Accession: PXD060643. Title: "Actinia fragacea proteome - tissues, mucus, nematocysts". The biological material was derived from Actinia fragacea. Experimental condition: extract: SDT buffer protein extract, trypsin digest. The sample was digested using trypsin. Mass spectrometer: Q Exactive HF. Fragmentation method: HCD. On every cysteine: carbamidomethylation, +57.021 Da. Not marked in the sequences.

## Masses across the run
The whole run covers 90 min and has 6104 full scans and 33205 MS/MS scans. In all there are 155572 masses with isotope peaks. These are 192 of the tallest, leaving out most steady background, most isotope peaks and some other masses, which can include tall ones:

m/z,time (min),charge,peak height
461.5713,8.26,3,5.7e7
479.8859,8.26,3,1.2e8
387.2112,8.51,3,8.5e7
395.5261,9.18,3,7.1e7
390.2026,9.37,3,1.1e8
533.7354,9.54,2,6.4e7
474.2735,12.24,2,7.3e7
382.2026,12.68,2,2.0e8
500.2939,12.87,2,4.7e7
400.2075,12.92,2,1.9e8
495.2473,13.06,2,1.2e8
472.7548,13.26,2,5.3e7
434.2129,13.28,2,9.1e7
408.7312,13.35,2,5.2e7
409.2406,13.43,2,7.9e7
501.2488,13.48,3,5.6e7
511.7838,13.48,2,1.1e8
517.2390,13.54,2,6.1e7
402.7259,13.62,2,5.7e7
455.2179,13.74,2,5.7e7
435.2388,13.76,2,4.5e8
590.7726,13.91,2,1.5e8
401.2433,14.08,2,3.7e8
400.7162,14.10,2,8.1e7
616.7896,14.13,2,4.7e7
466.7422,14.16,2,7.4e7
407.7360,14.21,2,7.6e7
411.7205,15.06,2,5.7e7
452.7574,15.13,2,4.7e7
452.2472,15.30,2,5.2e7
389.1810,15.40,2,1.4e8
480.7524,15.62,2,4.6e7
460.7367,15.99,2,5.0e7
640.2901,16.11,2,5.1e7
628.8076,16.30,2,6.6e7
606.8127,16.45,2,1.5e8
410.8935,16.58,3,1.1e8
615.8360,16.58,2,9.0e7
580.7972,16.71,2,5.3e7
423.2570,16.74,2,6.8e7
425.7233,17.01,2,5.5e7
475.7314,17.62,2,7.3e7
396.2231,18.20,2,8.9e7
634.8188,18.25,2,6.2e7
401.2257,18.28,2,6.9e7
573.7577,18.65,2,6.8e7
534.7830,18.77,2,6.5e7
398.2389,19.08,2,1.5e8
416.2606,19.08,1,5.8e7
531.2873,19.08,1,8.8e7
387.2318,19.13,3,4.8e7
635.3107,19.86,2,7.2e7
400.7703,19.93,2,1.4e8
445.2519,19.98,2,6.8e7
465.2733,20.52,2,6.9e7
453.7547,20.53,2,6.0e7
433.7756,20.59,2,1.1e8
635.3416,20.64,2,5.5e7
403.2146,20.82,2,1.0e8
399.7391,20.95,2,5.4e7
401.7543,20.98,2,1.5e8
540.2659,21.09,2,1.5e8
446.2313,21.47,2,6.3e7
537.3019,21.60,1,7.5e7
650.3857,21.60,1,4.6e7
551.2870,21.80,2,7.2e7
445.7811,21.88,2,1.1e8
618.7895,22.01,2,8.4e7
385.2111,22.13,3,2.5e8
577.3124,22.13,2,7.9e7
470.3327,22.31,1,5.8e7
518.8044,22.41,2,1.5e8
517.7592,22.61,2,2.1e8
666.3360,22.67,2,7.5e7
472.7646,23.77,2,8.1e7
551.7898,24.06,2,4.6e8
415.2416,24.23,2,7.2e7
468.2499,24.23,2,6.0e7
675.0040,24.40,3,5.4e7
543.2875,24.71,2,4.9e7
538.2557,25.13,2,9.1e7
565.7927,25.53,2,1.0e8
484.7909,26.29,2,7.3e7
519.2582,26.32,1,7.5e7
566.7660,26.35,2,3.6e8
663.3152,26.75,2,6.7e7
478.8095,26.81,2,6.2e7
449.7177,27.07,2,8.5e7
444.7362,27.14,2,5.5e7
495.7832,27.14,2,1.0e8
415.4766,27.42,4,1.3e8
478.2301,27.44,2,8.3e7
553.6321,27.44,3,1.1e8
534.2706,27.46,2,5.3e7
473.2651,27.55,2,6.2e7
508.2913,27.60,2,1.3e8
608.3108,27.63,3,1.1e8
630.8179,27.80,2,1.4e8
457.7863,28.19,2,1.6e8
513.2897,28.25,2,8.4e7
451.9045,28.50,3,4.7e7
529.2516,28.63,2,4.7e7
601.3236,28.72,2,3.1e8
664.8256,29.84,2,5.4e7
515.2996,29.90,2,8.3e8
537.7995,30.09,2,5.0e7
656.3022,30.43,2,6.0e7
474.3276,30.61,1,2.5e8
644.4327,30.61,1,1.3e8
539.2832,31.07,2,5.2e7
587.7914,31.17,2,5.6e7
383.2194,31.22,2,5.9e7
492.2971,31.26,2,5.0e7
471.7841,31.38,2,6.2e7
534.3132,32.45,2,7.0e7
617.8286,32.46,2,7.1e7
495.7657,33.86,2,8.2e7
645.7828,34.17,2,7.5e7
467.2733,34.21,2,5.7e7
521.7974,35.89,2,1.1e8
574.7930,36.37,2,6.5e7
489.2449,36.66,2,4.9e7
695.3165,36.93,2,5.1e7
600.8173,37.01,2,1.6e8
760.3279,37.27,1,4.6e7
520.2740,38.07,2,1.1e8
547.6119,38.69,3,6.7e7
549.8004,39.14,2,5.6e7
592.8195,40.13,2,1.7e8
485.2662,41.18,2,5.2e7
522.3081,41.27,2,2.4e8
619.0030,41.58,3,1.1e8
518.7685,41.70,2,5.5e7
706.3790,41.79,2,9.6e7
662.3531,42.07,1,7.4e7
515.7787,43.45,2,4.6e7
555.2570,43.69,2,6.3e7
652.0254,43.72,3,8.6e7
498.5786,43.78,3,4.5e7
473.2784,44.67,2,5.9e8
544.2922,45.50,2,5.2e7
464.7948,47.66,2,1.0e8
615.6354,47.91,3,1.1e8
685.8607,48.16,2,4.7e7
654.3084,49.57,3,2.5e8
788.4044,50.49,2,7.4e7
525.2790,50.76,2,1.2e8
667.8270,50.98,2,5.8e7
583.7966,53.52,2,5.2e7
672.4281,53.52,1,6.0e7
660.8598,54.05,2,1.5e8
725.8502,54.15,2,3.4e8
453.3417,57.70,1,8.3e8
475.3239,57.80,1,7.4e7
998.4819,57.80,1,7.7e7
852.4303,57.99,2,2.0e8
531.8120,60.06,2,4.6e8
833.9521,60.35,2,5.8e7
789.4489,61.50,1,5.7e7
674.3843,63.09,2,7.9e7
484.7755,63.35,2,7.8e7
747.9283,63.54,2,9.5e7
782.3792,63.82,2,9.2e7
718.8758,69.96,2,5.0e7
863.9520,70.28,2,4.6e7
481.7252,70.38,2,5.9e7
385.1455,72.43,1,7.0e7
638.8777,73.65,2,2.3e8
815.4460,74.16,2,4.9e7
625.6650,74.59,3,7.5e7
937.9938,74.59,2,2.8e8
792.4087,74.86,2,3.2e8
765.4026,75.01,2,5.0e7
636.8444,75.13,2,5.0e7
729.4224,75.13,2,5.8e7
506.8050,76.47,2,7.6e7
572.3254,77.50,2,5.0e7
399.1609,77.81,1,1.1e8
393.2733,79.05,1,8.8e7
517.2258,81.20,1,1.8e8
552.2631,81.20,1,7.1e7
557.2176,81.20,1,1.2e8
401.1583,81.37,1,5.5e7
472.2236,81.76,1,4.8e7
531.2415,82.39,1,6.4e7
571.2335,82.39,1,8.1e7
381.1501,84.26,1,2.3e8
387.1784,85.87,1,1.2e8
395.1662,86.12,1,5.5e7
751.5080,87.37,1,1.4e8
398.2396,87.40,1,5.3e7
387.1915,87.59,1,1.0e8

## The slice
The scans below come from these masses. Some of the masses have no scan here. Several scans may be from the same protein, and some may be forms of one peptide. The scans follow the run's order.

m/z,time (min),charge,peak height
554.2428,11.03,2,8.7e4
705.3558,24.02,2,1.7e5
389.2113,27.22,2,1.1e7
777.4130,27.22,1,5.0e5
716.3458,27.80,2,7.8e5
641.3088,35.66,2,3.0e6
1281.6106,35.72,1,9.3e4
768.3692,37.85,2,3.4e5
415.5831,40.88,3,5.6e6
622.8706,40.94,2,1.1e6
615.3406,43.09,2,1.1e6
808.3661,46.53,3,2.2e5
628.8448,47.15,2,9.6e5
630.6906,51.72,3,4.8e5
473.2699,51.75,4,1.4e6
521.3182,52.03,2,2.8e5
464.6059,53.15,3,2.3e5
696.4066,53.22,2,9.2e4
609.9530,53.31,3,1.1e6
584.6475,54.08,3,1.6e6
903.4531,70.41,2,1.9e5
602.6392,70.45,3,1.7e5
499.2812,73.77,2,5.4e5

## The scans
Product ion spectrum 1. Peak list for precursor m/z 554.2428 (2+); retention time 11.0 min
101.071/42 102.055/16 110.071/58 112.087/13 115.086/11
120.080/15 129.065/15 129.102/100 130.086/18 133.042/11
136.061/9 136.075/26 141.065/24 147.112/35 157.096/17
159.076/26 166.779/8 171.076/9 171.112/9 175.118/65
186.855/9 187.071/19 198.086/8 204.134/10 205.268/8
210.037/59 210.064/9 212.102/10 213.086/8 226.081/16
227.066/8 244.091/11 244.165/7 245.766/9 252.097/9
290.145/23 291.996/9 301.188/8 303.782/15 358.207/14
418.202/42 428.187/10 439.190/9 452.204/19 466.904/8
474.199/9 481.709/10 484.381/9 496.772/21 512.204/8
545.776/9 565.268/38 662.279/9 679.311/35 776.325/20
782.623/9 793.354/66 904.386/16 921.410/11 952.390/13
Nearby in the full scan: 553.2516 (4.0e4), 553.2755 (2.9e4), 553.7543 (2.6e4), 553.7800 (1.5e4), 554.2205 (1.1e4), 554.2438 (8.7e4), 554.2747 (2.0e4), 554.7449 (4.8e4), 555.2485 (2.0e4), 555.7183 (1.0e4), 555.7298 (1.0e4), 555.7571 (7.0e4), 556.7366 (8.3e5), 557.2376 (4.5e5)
Ion assignments: 175.118 [y1]; 290.145 [y2]; 418.202 [y3]; 565.268 [y4]; 679.311 [y5]; 793.354 [y6]; 921.410 [y7]; 187.071 [b2]; 662.279 [y5-NH3]; 776.325 [y6-NH3]; 904.386 [y7-NH3]; 452.204 [y7-H2O^2+]; 159.076 [a2]; 101.071 [Imm-Q]; 112.087 [Imm-R-NH3]; 120.080 [Imm-F]
Putative peptide: ADQNNFQDR (prob. 99%)
From: Dynein heavy chain 1, axonemal-like (LOC116292441, A0A6P8HSI5, Actinia tenebrosa)

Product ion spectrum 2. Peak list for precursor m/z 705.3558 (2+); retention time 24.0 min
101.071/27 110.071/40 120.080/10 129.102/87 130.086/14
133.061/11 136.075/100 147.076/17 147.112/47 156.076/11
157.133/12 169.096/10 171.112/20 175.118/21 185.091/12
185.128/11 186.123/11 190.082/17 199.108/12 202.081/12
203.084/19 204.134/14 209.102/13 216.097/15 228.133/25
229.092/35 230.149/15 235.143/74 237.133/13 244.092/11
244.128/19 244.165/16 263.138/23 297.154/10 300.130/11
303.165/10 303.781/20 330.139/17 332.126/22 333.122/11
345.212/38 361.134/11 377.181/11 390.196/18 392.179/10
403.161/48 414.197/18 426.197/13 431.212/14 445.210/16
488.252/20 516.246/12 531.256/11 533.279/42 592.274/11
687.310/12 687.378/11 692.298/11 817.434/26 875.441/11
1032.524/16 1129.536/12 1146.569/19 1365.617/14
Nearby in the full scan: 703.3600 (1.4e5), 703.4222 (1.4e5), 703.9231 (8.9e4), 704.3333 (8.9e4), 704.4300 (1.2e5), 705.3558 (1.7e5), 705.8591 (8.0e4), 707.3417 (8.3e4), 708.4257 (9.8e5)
Ion assignments: 147.112 [y1]; 390.196 [y3]; 817.434 [y8]; 1032.524 [y10]; 1146.569 [y11]; 263.138 [b2]; 377.181 [b3]; 592.274 [b5]; 129.102 [y1-H2O]; 130.086 [y1-NH3]; 1129.536 [y11-NH3]; 235.143 [a2]; 216.097 [internal GSA]; 330.139 [internal NSQ]; 414.197 [internal AVNE]; 101.071 [Imm-Q]; 136.075 [Imm-Y]
Putative peptide: YVNSQIGSAVNEK via the M+1 peak (prob. 70%)
From: Fibrocystin-L-like (LOC116298662, A0A6P8I6T6, Actinia tenebrosa), if the peptide is right

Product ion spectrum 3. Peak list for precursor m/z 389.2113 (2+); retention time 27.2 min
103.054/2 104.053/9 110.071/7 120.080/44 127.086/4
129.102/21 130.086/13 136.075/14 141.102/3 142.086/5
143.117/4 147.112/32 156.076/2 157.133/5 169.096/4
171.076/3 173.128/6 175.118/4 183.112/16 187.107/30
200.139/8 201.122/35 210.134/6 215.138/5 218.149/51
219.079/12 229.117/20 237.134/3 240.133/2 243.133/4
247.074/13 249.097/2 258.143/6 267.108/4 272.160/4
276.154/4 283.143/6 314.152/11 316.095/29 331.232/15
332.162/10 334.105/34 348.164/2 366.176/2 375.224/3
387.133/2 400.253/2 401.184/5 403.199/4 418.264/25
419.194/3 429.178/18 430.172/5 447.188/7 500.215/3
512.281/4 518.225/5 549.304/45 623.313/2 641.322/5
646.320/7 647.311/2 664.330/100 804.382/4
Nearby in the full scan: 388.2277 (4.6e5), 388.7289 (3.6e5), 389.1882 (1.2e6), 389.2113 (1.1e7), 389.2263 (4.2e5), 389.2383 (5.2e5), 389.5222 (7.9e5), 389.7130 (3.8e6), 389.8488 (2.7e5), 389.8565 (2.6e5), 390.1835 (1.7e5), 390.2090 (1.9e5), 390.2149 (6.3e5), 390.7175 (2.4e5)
Ion assignments: 147.112 [y1]; 218.149 [y2]; 331.232 [y3]; 418.264 [y4]; 549.304 [y5]; 664.330 [y6]; 229.117 [b2]; 447.188 [b4]; 129.102 [y1-H2O]; 130.086 [y1-NH3]; 200.139 [y2-H2O]; 400.253 [y4-H2O]; 646.320 [y6-H2O]; 429.178 [b4-H2O]; 201.122 [a2]; 332.162 [a3]; 419.194 [a4]; 219.079 [internal MS]; 247.074 [internal DM]; 272.160 [internal SIA]; 316.095 [internal DMS-H2O]; 334.105 [internal DMS]; 403.199 [internal MSIA]; 104.053 [Imm-M]
Putative peptide: IDMSIAK (prob. 99%)
From: Oligomycin sensitivity conferral protein (LOC116305289, A0A6P8IVB4, Actinia tenebrosa)

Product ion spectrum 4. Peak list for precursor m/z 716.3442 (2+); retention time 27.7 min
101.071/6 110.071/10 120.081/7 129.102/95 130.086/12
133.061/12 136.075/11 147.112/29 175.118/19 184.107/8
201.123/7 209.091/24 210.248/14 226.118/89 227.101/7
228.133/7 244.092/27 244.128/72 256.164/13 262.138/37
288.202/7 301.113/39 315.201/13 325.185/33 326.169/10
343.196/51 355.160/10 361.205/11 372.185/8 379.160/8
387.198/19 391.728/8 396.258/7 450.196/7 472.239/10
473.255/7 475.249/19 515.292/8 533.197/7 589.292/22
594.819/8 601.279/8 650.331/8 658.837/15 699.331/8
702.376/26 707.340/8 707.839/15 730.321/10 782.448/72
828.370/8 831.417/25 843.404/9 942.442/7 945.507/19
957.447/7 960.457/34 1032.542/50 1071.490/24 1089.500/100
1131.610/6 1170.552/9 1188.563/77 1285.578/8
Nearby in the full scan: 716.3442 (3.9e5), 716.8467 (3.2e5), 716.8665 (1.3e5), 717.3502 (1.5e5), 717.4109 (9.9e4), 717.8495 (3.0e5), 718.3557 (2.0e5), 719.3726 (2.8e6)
Ion assignments: 147.112 [y1]; 262.138 [y2]; 361.205 [y3]; 475.249 [y4]; 589.292 [y5]; 702.376 [y6]; 831.417 [y7]; 960.457 [y8]; 1089.500 [y9]; 1188.563 [y10]; 658.837 [y11^2+]; 244.128 [b2]; 343.196 [b3]; 472.239 [b4]; 601.279 [b5]; 730.321 [b6]; 843.404 [b7]; 957.447 [b8]; 1071.490 [b9]; 1170.552 [b10]; 1285.578 [b11]; 129.102 [y1-H2O]; 130.086 [y1-NH3]; 942.442 [y8-H2O]; 226.118 [b2-H2O]; 227.101 [b2-NH3]; 325.185 [b3-H2O]; 326.169 [b3-NH3]; 315.201 [a3]; 707.340 [precursor-H2O^2+]; 707.839 [precursor-NH3^2+]; 228.133 [internal LN]
Putative peptide: DKVEEELNNVDK (prob. 90%)
From: Oligomycin sensitivity conferral protein (LOC116305289, A0A6P8IVB4, Actinia tenebrosa)

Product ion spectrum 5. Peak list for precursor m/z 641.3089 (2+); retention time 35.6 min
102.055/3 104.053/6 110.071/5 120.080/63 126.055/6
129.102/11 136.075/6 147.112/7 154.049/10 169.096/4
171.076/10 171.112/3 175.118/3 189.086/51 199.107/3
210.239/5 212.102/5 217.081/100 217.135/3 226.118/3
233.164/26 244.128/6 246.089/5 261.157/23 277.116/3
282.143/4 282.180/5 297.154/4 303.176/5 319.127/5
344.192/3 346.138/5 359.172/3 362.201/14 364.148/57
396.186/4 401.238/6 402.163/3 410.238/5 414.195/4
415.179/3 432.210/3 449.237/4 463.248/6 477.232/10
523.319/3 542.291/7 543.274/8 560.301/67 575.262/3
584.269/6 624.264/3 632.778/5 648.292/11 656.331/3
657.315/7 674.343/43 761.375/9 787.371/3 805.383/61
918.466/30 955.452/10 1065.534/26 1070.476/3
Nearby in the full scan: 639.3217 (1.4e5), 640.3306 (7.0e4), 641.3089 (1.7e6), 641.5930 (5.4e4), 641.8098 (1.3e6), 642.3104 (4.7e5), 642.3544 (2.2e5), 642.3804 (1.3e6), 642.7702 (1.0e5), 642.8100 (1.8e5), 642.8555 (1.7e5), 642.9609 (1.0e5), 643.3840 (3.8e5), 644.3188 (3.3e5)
Ion assignments: 147.112 [y1]; 261.157 [y2]; 362.201 [y3]; 463.248 [y4]; 560.301 [y5]; 674.343 [y6]; 805.383 [y7]; 918.466 [y8]; 1065.534 [y9]; 217.081 [b2]; 364.148 [b3]; 477.232 [b4]; 129.102 [y1-H2O]; 244.128 [y2-NH3]; 344.192 [y3-H2O]; 542.291 [y5-H2O]; 543.274 [y5-NH3]; 656.331 [y6-H2O]; 657.315 [y6-NH3]; 787.371 [y7-H2O]; 346.138 [b3-H2O]; 189.086 [a2]; 449.237 [a4]; 171.112 [internal PT-CO]; 199.107 [internal PT]; 212.102 [internal NP]; 246.089 [internal MN]; 277.116 [internal EF]; 359.172 [internal LMN]; 414.195 [internal NPTT]; 102.055 [Imm-E]; 104.053 [Imm-M]; 120.080 [Imm-F]
Putative peptide: SEFLMNPTTNK (prob. 99%)
From: Oligomycin sensitivity conferral protein (LOC116305289, A0A6P8IVB4, Actinia tenebrosa)

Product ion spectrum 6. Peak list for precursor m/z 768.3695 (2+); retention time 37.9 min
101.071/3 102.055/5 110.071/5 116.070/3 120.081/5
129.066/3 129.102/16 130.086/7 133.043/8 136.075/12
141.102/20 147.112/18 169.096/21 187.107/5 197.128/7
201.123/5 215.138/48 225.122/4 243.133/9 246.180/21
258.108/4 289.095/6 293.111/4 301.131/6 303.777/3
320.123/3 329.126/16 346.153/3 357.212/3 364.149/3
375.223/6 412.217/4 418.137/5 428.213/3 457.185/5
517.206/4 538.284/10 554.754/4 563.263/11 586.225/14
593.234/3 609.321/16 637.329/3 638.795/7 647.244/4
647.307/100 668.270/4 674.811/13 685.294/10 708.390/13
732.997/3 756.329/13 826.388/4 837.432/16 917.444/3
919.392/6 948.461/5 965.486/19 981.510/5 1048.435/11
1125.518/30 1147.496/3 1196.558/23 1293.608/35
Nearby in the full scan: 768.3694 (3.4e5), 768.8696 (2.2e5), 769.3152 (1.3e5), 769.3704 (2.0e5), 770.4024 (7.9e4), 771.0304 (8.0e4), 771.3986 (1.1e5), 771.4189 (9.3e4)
Ion assignments: 147.112 [y1]; 246.180 [y2]; 375.223 [y3]; 538.284 [y4]; 609.321 [y5]; 708.390 [y6]; 837.432 [y7]; 965.486 [y8]; 1125.518 [y9]; 563.263 [y9^2+]; 1196.558 [y10]; 1293.608 [y11]; 647.307 [y11^2+]; 243.133 [b2]; 129.102 [y1-H2O]; 130.086 [y1-NH3]; 357.212 [y3-H2O]; 948.461 [y8-NH3]; 554.754 [y9-NH3^2+]; 638.795 [y11-NH3^2+]; 225.122 [b2-H2O]; 102.055 [a1]; 215.138 [a2]; 141.102 [internal PA-CO]; 169.096 [internal PA]; 258.108 [internal QE]; 289.095 [internal CQ]; 293.111 [internal YE]; 329.126 [internal PAC]; 364.149 [internal AYE]; 418.137 [internal CQE]; 428.213 [internal QEVA]; 457.185 [internal PACQ]; 517.206 [internal CQEV]; 586.225 [internal PACQE]; 685.294 [internal PACQEV]; 101.071 [Imm-Q]; 133.043 [Imm-C(cam)]; 136.075 [Imm-Y]
Putative peptide: EIPACQEVAYEVK (prob. 99%)
From: Dynein heavy chain 1, axonemal-like (LOC116292441, A0A6P8HSI5, Actinia tenebrosa)

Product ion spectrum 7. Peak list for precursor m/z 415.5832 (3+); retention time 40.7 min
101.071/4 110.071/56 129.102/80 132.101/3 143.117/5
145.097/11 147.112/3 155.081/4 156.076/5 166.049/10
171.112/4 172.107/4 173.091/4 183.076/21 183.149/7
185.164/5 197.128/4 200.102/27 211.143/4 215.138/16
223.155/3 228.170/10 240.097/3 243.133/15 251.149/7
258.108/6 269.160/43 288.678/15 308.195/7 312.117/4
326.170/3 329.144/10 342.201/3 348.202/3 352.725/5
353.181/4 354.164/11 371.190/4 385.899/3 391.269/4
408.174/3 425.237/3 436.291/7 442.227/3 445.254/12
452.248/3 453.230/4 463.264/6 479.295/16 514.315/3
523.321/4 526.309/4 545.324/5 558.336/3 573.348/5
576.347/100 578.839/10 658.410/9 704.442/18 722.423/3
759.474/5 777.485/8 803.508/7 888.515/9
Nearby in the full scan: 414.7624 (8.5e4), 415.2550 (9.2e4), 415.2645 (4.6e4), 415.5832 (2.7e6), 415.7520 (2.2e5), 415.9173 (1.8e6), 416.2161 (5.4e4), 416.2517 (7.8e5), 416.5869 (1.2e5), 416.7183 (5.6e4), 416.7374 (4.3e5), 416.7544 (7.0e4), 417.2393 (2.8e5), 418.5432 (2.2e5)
Ion assignments: 132.101 [y1]; 269.160 [y2]; 479.295 [y4]; 576.347 [y5]; 288.678 [y5^2+]; 704.442 [y6]; 352.725 [y6^2+]; 803.508 [y7]; 523.321 [y9^2+]; 200.102 [b2]; 329.144 [b3]; 442.227 [b4]; 251.149 [y2-H2O]; 514.315 [y9-H2O^2+]; 578.839 [y10-NH3^2+]; 183.076 [b2-NH3]; 312.117 [b3-NH3]; 172.107 [a2]; 183.149 [internal PI-CO]; 211.143 [internal PI]; 215.138 [internal EL-CO]; 228.170 [internal VK]; 240.097 [internal QE-H2O]; 243.133 [internal EL]; 258.108 [internal QE]; 308.195 [internal PPI]; 342.201 [internal ELV]; 348.202 [internal PIH]; 353.181 [internal QEL-H2O]; 371.190 [internal QEL]; 436.291 [internal KPPI]; 445.254 [internal PPIH]; 101.071 [Imm-Q]; 110.071 [Imm-H]
Putative peptide: AQELVKPPIHL (prob. 99%)
From: Oligomycin sensitivity conferral protein (LOC116305289, A0A6P8IVB4, Actinia tenebrosa)

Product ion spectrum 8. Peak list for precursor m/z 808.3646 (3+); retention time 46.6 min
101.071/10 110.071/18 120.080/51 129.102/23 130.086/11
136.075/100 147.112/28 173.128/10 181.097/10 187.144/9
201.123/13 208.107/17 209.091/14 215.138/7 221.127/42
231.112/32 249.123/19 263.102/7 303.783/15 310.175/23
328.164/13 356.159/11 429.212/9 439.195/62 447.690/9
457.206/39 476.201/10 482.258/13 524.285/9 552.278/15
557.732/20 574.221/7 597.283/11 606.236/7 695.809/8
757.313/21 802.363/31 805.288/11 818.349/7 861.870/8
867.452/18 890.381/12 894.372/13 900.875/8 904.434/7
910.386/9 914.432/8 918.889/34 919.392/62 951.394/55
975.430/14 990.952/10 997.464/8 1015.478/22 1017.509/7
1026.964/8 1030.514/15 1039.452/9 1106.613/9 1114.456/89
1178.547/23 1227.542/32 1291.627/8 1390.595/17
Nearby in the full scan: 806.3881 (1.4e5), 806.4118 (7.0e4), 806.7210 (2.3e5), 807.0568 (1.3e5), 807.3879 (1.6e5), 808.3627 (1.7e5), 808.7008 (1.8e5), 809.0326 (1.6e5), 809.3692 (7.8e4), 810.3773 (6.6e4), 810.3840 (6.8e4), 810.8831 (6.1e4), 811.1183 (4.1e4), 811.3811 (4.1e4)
Ion assignments: 147.112 [y1]; 310.175 [y2]; 482.258 [y4]; 597.283 [y5]; 757.313 [y6]; 894.372 [y7]; 447.690 [y7^2+]; 951.394 [y8]; 476.201 [y8^2+]; 1114.456 [y9]; 557.732 [y9^2+]; 1227.542 [y10]; 1390.595 [y11]; 695.809 [y11^2+]; 818.349 [y14^2+]; 861.870 [y15^2+]; 890.381 [y16^2+]; 918.889 [y17^2+]; 975.430 [y18^2+]; 129.102 [y1-H2O]; 130.086 [y1-NH3]; 910.386 [y17-NH3^2+]; 208.107 [b2-H2O]; 209.091 [b2-NH3]; 356.159 [b3-NH3]; 457.206 [b4-NH3]; 914.432 [b10-H2O]; 1015.478 [b11-H2O]; 1178.547 [b12-H2O]; 1291.627 [b13-H2O]; 101.071 [a1]; 802.363 [precursor-H2O^3+]; 187.144 [internal TI-CO]; 215.138 [internal TI]; 221.127 [internal FT-CO]; 231.112 [internal FT-H2O]; 249.123 [internal FT]; 110.071 [Imm-H]; 120.080 [Imm-F]; 136.075 [Imm-Y]; 919.392 [y17^2+ isotope]
Putative peptide: QPFTIGGSGSTYIYGHCDATYK (prob. 99%)
From: Proteasome subunit beta (LOC116299225, A0A6P8I584, Actinia tenebrosa)

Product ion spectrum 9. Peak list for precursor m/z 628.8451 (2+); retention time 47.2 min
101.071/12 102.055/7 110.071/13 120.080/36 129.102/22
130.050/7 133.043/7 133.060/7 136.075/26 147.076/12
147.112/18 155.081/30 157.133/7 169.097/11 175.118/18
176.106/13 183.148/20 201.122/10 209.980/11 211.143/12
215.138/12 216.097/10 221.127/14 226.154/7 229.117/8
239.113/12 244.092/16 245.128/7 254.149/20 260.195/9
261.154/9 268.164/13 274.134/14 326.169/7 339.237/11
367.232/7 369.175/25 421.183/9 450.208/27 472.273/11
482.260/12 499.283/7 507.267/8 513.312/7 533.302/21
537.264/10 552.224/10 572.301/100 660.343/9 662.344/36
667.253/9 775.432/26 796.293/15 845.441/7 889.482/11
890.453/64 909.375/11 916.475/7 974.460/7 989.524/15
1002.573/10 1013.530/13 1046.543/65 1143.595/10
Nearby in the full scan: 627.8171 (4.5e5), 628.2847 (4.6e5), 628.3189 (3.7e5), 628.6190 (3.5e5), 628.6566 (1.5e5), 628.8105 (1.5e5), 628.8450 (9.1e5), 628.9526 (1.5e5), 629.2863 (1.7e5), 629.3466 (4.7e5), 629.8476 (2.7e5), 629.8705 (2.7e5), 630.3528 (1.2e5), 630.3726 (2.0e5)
Ion assignments: 175.118 [y1]; 533.302 [y5]; 662.344 [y6]; 775.432 [y7]; 890.453 [y8]; 989.524 [y9]; 1046.543 [y10]; 1143.595 [y11]; 572.301 [y11^2+]; 211.143 [b2]; 268.164 [b3]; 367.232 [b4]; 482.260 [b5]; 183.148 [a2]; 339.237 [a4]; 155.081 [internal PG]; 201.122 [internal DI-CO]; 229.117 [internal DI]; 254.149 [internal PGV]; 369.175 [internal PGVD]; 102.055 [Imm-E]
Putative peptide: LPGVDIETAVSR (prob. 99%)
From: Solute carrier family 15 member 2-like isoform X1 (LOC116299938, A0A6P8I8X7, Actinia tenebrosa)

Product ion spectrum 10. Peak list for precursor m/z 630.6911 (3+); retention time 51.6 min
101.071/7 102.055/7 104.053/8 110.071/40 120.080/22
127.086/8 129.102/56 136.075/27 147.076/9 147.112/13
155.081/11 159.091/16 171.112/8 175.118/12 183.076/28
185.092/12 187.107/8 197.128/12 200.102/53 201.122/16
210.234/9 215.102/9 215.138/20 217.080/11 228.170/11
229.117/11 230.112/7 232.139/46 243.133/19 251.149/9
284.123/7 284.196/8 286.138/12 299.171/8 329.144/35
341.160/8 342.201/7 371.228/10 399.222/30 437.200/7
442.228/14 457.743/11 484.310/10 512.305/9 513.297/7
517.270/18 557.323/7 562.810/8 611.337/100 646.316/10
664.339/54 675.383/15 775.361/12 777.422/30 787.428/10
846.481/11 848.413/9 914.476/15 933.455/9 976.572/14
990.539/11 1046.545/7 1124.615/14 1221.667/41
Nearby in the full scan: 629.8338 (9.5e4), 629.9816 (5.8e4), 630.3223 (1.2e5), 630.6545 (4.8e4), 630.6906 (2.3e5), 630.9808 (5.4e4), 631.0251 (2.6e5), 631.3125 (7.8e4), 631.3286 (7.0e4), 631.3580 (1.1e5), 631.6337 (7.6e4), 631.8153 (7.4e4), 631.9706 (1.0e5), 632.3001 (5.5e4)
Relative to scan 7, this peptide measures about 645.32 Da heavier. Recurring here: that scan's b2, b3 and b4. Moved by the same mass, divided by the ion's charge: that scan's y1 to 777.422 (y7 here), y2 to 914.476 (y8 here), y4 to 1124.615 (y10 here), y5 to 1221.667 (y11 here), y5^2+ to 611.337 (y11^2+ here).
Ion assignments: 175.118 [y1]; 232.139 [y2]; 517.270 [y5]; 664.339 [y6]; 777.422 [y7]; 914.476 [y8]; 457.743 [y8^2+]; 1124.615 [y10]; 562.810 [y10^2+]; 1221.667 [y11]; 611.337 [y11^2+]; 675.383 [y12^2+]; 200.102 [b2]; 329.144 [b3]; 442.228 [b4]; 976.572 [b9]; 557.323 [b10^2+]; 183.076 [b2-NH3]; 171.112 [internal GI]; 201.122 [internal ID-CO]; 215.138 [internal EL-CO]; 228.170 [internal VK]; 229.117 [internal ID]; 243.133 [internal EL]; 251.149 [internal IH]; 286.138 [internal GID]; 342.201 [internal ELV]; 101.071 [Imm-Q]; 102.055 [Imm-E]; 110.071 [Imm-H]; 120.080 [Imm-F]
Putative peptide: AQELVKPPIHLFGIDGR (prob. 99%)
From: Oligomycin sensitivity conferral protein (LOC116305289, A0A6P8IVB4, Actinia tenebrosa)

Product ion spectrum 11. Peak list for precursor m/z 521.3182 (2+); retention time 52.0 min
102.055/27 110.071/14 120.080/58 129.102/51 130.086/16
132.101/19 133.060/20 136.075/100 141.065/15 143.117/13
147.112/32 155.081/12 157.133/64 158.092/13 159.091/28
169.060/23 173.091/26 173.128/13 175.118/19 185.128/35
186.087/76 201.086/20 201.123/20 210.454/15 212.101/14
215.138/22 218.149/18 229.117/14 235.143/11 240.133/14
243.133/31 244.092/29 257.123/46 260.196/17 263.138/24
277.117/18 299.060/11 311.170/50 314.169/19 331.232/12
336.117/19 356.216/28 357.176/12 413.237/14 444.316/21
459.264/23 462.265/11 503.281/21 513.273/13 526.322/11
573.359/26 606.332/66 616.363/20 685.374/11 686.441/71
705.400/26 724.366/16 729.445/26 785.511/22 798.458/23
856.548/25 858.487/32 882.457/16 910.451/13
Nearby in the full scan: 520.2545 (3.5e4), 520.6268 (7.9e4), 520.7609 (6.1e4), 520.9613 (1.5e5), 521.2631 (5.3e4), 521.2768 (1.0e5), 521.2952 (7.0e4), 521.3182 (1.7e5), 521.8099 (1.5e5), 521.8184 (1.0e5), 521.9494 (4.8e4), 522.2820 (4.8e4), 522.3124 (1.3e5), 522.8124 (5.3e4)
Ion assignments: 147.112 [y1]; 218.149 [y2]; 331.232 [y3]; 444.316 [y4]; 573.359 [y5]; 686.441 [y6]; 785.511 [y7]; 856.548 [y8]; 186.087 [b2]; 257.123 [b3]; 129.102 [y1-H2O]; 130.086 [y1-NH3]; 201.123 [y2-NH3]; 169.060 [b2-NH3]; 158.092 [a2]; 356.216 [internal IEL]; 413.237 [internal AVIE]; 102.055 [Imm-E]
Putative peptide: ANAVIELLAK (prob. 99%)
From: Dynein heavy chain 1, axonemal-like (LOC116292441, A0A6P8HSI5, Actinia tenebrosa)

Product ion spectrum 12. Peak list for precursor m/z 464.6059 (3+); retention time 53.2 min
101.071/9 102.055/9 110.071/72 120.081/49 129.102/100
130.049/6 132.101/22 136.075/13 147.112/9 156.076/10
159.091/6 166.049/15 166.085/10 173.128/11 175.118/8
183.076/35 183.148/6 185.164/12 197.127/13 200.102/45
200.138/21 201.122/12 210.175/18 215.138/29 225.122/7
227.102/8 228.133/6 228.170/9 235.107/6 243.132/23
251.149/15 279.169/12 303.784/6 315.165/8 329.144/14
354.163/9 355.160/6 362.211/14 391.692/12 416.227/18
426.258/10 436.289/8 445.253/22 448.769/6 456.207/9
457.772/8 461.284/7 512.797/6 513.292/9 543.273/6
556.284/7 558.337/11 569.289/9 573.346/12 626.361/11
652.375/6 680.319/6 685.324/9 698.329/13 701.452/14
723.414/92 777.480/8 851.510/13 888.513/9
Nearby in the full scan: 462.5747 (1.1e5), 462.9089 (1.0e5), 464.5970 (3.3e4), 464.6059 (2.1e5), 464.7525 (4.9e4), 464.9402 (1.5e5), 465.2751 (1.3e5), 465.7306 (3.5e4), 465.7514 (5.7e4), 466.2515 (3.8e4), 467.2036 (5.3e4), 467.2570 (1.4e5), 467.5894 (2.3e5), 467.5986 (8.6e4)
Relative to scan 7, this peptide measures about 147.07 Da heavier. Recurring here: that scan's b2 and b3. Shifted by that mass, divided by the ion's charge: that scan's y1 to 279.169 (y2 here), y2 to 416.227 (y3 here), y4 to 626.361 (y5 here), y5 to 723.414 (y6 here), y5^2+ to 362.211 (y6^2+ here).
Ion assignments: 166.085 [y1]; 279.169 [y2]; 416.227 [y3]; 626.361 [y5]; 723.414 [y6]; 362.211 [y6^2+]; 851.510 [y7]; 426.258 [y7^2+]; 200.102 [b2]; 329.144 [b3]; 183.076 [b2-NH3]; 436.289 [internal KPPI]; 445.253 [internal PPIH]; 461.284 [internal PIHL]; 558.337 [internal PPIHL]; 101.071 [Imm-Q]; 102.055 [Imm-E]; 110.071 [Imm-H]; 120.081 [Imm-F]
Putative peptide: AQELVKPPIHLF (prob. 99%)
From: Oligomycin sensitivity conferral protein (LOC116305289, A0A6P8IVB4, Actinia tenebrosa)

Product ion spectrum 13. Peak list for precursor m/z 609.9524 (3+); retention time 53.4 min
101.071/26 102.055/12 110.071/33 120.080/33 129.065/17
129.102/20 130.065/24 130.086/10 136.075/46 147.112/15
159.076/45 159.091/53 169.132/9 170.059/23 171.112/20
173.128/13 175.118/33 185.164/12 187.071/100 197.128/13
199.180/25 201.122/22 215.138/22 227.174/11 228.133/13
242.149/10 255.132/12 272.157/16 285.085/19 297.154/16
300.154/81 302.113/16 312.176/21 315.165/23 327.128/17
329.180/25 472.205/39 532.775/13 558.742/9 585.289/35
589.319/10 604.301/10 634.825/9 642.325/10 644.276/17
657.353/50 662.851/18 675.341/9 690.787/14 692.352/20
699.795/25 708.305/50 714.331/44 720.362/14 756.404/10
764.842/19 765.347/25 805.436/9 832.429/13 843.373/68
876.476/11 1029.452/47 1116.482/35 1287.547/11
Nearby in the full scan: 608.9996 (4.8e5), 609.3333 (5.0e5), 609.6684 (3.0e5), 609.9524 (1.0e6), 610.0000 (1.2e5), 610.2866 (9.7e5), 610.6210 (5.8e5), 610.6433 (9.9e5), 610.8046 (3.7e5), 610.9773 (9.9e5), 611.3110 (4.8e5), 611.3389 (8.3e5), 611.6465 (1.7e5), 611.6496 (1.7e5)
Ion assignments: 175.118 [y1]; 312.176 [y2]; 472.205 [y3]; 585.289 [y4]; 714.331 [y5]; 843.373 [y6]; 1029.452 [y7]; 1116.482 [y8]; 558.742 [y8^2+]; 1287.547 [y10]; 644.276 [y10^2+]; 708.305 [y12^2+]; 764.842 [y13^2+]; 187.071 [b2]; 300.154 [b3]; 699.795 [y12-NH3^2+]; 159.076 [a2]; 272.157 [a3]; 101.071 [internal GA-CO]; 129.065 [internal GA]; 171.112 [internal LG]; 199.180 [internal LL-CO]; 227.174 [internal LL]; 242.149 [internal LGA]; 102.055 [Imm-E]; 110.071 [Imm-H]; 159.091 [Imm-W]; 765.347 [y13^2+ isotope]
Putative peptide: DALLGAGNSWEELCHR (prob. 99%)
From: ADP-ribosylhydrolase ARH1 (LOC116298878, A0A6P8I7S4, Actinia tenebrosa)

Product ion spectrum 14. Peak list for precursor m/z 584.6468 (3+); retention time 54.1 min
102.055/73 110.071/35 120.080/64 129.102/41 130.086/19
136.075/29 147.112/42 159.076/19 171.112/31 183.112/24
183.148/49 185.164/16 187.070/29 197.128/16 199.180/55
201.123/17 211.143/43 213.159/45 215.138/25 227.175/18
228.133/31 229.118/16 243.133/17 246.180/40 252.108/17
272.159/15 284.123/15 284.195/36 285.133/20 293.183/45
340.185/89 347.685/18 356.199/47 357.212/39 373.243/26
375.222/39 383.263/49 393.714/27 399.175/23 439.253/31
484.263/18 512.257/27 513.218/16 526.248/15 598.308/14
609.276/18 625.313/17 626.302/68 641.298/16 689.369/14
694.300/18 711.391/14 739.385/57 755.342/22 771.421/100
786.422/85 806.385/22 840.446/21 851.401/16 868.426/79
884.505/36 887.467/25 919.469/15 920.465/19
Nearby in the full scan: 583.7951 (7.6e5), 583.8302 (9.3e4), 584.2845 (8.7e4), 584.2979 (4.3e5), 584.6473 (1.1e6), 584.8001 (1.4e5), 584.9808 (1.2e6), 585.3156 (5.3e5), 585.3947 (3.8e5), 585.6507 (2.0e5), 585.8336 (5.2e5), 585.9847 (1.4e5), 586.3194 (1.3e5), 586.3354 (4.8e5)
Ion assignments: 147.112 [y1]; 246.180 [y2]; 375.222 [y3]; 293.183 [y5^2+]; 771.421 [y7]; 884.505 [y8]; 228.133 [b2]; 512.257 [b4]; 626.302 [b5]; 739.385 [b6]; 868.426 [b7]; 129.102 [y1-H2O]; 130.086 [y1-NH3]; 357.212 [y3-H2O]; 609.276 [b5-NH3]; 851.401 [b7-NH3]; 484.263 [a4]; 598.308 [a5]; 711.391 [a6]; 284.123 [internal GEP]; 340.185 [internal EPI]; 399.175 [internal NFH]; 439.253 [internal PIEV]; 513.218 [internal NFHN]; 102.055 [Imm-E]; 110.071 [Imm-H]; 120.080 [Imm-F]
Putative peptide: LNFHNIEIGEPIEVK (prob. 99%)
From: Proteasome subunit beta (LOC116299225, A0A6P8I584, Actinia tenebrosa)

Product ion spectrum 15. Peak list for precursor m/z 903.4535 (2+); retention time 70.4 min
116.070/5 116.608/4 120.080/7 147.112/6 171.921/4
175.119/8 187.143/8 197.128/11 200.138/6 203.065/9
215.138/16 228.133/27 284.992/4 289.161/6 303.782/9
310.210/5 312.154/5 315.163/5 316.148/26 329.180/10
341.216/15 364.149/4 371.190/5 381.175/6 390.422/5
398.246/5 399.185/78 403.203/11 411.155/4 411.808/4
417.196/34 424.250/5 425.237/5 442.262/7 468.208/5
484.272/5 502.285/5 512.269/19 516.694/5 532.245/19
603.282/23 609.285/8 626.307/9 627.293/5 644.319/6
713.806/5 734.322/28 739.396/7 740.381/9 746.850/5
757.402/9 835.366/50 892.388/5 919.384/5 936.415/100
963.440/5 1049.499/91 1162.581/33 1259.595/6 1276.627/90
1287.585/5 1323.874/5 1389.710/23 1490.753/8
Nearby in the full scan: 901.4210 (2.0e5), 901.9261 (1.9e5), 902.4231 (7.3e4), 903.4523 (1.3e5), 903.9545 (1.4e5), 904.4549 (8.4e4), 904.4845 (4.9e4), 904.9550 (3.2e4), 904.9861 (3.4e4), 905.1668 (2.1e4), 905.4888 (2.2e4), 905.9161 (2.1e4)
Ion assignments: 175.119 [y1]; 289.161 [y2]; 403.203 [y3]; 532.245 [y4]; 603.282 [y5]; 734.322 [y6]; 835.366 [y7]; 936.415 [y8]; 1049.499 [y9]; 1162.581 [y10]; 1276.627 [y11]; 1389.710 [y12]; 1490.753 [y13]; 203.065 [b2]; 316.148 [b3]; 417.196 [b4]; 644.319 [b6]; 757.402 [b7]; 919.384 [y8-NH3]; 1259.595 [y11-NH3]; 399.185 [b4-H2O]; 512.269 [b5-H2O]; 626.307 [b6-H2O]; 627.293 [b6-NH3]; 739.396 [b7-H2O]; 740.381 [b7-NH3]; 187.143 [internal LT-CO]; 197.128 [internal LT-H2O]; 200.138 [internal IN-CO]; 215.138 [internal LT]; 228.133 [internal IN]; 329.180 [internal TIN]; 341.216 [internal INL]; 442.262 [internal LTIN]
Putative peptide: SDLTINLLTTMAENNR (prob. 99%)
From: Oligomycin sensitivity conferral protein (LOC116305289, A0A6P8IVB4, Actinia tenebrosa)

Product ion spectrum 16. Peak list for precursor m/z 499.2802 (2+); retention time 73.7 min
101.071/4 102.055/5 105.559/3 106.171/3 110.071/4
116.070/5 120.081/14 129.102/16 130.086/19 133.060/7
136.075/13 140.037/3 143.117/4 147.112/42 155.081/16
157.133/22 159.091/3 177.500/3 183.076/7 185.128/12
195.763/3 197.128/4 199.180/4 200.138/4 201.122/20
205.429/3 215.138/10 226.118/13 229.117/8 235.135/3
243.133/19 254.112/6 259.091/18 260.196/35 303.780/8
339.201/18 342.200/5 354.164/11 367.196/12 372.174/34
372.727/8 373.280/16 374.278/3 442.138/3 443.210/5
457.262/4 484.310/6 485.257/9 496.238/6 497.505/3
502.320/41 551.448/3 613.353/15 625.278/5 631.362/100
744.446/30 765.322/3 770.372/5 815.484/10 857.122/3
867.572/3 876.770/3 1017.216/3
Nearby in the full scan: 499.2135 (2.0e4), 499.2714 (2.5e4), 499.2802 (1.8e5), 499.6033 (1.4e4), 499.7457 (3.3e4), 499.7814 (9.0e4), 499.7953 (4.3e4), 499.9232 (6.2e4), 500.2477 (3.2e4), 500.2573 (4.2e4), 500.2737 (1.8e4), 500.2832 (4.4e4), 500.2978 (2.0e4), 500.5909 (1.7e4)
Ion assignments: 147.112 [y1]; 260.196 [y2]; 373.280 [y3]; 502.320 [y4]; 631.362 [y5]; 744.446 [y6]; 372.727 [y6^2+]; 815.484 [y7]; 183.076 [b2]; 254.112 [b3]; 367.196 [b4]; 496.238 [b5]; 625.278 [b6]; 129.102 [y1-H2O]; 130.086 [y1-NH3]; 484.310 [y4-H2O]; 613.353 [y5-H2O]; 155.081 [a2]; 226.118 [a3]; 339.201 [a4]; 157.133 [internal AL-CO]; 185.128 [internal AL]; 215.138 [internal LE-CO]; 243.133 [internal LE]; 259.091 [internal EE]; 354.164 [internal LEE-H2O]; 372.174 [internal LEE]; 443.210 [internal ALEE]; 485.257 [internal LEEL]; 101.071 [Imm-Q]; 102.055 [Imm-E]
Putative peptide: (-17.03)-QAALEELLK (prob. 99%)
From: Oligomycin sensitivity conferral protein (LOC116305289, A0A6P8IVB4, Actinia tenebrosa)

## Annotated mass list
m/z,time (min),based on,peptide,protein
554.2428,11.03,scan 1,ADQNNFQDR,"Dynein heavy chain 1, axonemal-like (A0A6P8HSI5)"
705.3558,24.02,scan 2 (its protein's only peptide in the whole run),YVNSQIGSAVNEK via the M+1 peak (uncertain),"Fibrocystin-L-like (A0A6P8I6T6), if the peptide is right (rests on one peptide)"
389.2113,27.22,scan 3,IDMSIAK,Oligomycin sensitivity conferral protein (A0A6P8IVB4)
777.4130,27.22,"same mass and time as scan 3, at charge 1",IDMSIAK,Oligomycin sensitivity conferral protein (A0A6P8IVB4)
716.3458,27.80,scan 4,DKVEEELNNVDK,Oligomycin sensitivity conferral protein (A0A6P8IVB4)
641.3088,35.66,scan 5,SEFLMNPTTNK,Oligomycin sensitivity conferral protein (A0A6P8IVB4)
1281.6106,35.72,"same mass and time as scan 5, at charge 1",SEFLMNPTTNK,Oligomycin sensitivity conferral protein (A0A6P8IVB4)
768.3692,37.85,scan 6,EIPACQEVAYEVK,"Dynein heavy chain 1, axonemal-like (A0A6P8HSI5)"
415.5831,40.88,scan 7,AQELVKPPIHL,Oligomycin sensitivity conferral protein (A0A6P8IVB4)
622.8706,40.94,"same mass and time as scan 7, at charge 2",AQELVKPPIHL,Oligomycin sensitivity conferral protein (A0A6P8IVB4)
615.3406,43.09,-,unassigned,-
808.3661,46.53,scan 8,QPFTIGGSGSTYIYGHCDATYK,Proteasome subunit beta (A0A6P8I584)
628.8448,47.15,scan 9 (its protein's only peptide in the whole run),LPGVDIETAVSR,Solute carrier family 15 member 2-like isoform X1 (A0A6P8I8X7) (rests on one peptide)
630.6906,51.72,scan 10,AQELVKPPIHLFGIDGR,Oligomycin sensitivity conferral protein (A0A6P8IVB4)
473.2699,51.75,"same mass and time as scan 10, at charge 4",AQELVKPPIHLFGIDGR,Oligomycin sensitivity conferral protein (A0A6P8IVB4)
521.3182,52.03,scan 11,ANAVIELLAK,"Dynein heavy chain 1, axonemal-like (A0A6P8HSI5)"
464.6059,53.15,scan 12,AQELVKPPIHLF,Oligomycin sensitivity conferral protein (A0A6P8IVB4)
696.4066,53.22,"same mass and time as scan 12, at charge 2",AQELVKPPIHLF,Oligomycin sensitivity conferral protein (A0A6P8IVB4)
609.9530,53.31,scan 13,DALLGAGNSWEELCHR,ADP-ribosylhydrolase ARH1 (A0A6P8I7S4)
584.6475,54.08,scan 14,LNFHNIEIGEPIEVK,Proteasome subunit beta (A0A6P8I584)
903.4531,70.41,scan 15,SDLTINLLTTMAENNR,Oligomycin sensitivity conferral protein (A0A6P8IVB4)
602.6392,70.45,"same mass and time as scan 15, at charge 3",SDLTINLLTTMAENNR,Oligomycin sensitivity conferral protein (A0A6P8IVB4)
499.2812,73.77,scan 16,(-17.03)-QAALEELLK,Oligomycin sensitivity conferral protein (A0A6P8IVB4)

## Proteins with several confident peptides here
- Scans 1, 6 and 11: 3 peptides of Dynein heavy chain 1, axonemal-like (LOC116292441, A0A6P8HSI5, Actinia tenebrosa). These scans cover residues 123-132, 242-250 and 371-383 of its 749 residues.
- Scans 3, 4, 5, 7, 10, 12, 15 and 16: 8 peptides of Oligomycin sensitivity conferral protein (LOC116305289, A0A6P8IVB4, Actinia tenebrosa). These scans cover residues 30-46, 62-73, 82-92, 96-104, 109-124 and 201-207 of its 220 residues.
- Scans 8 and 14: 2 peptides of Proteasome subunit beta (LOC116299225, A0A6P8I584, Actinia tenebrosa). These scans cover residues 91-105 and 151-172 of its 228 residues.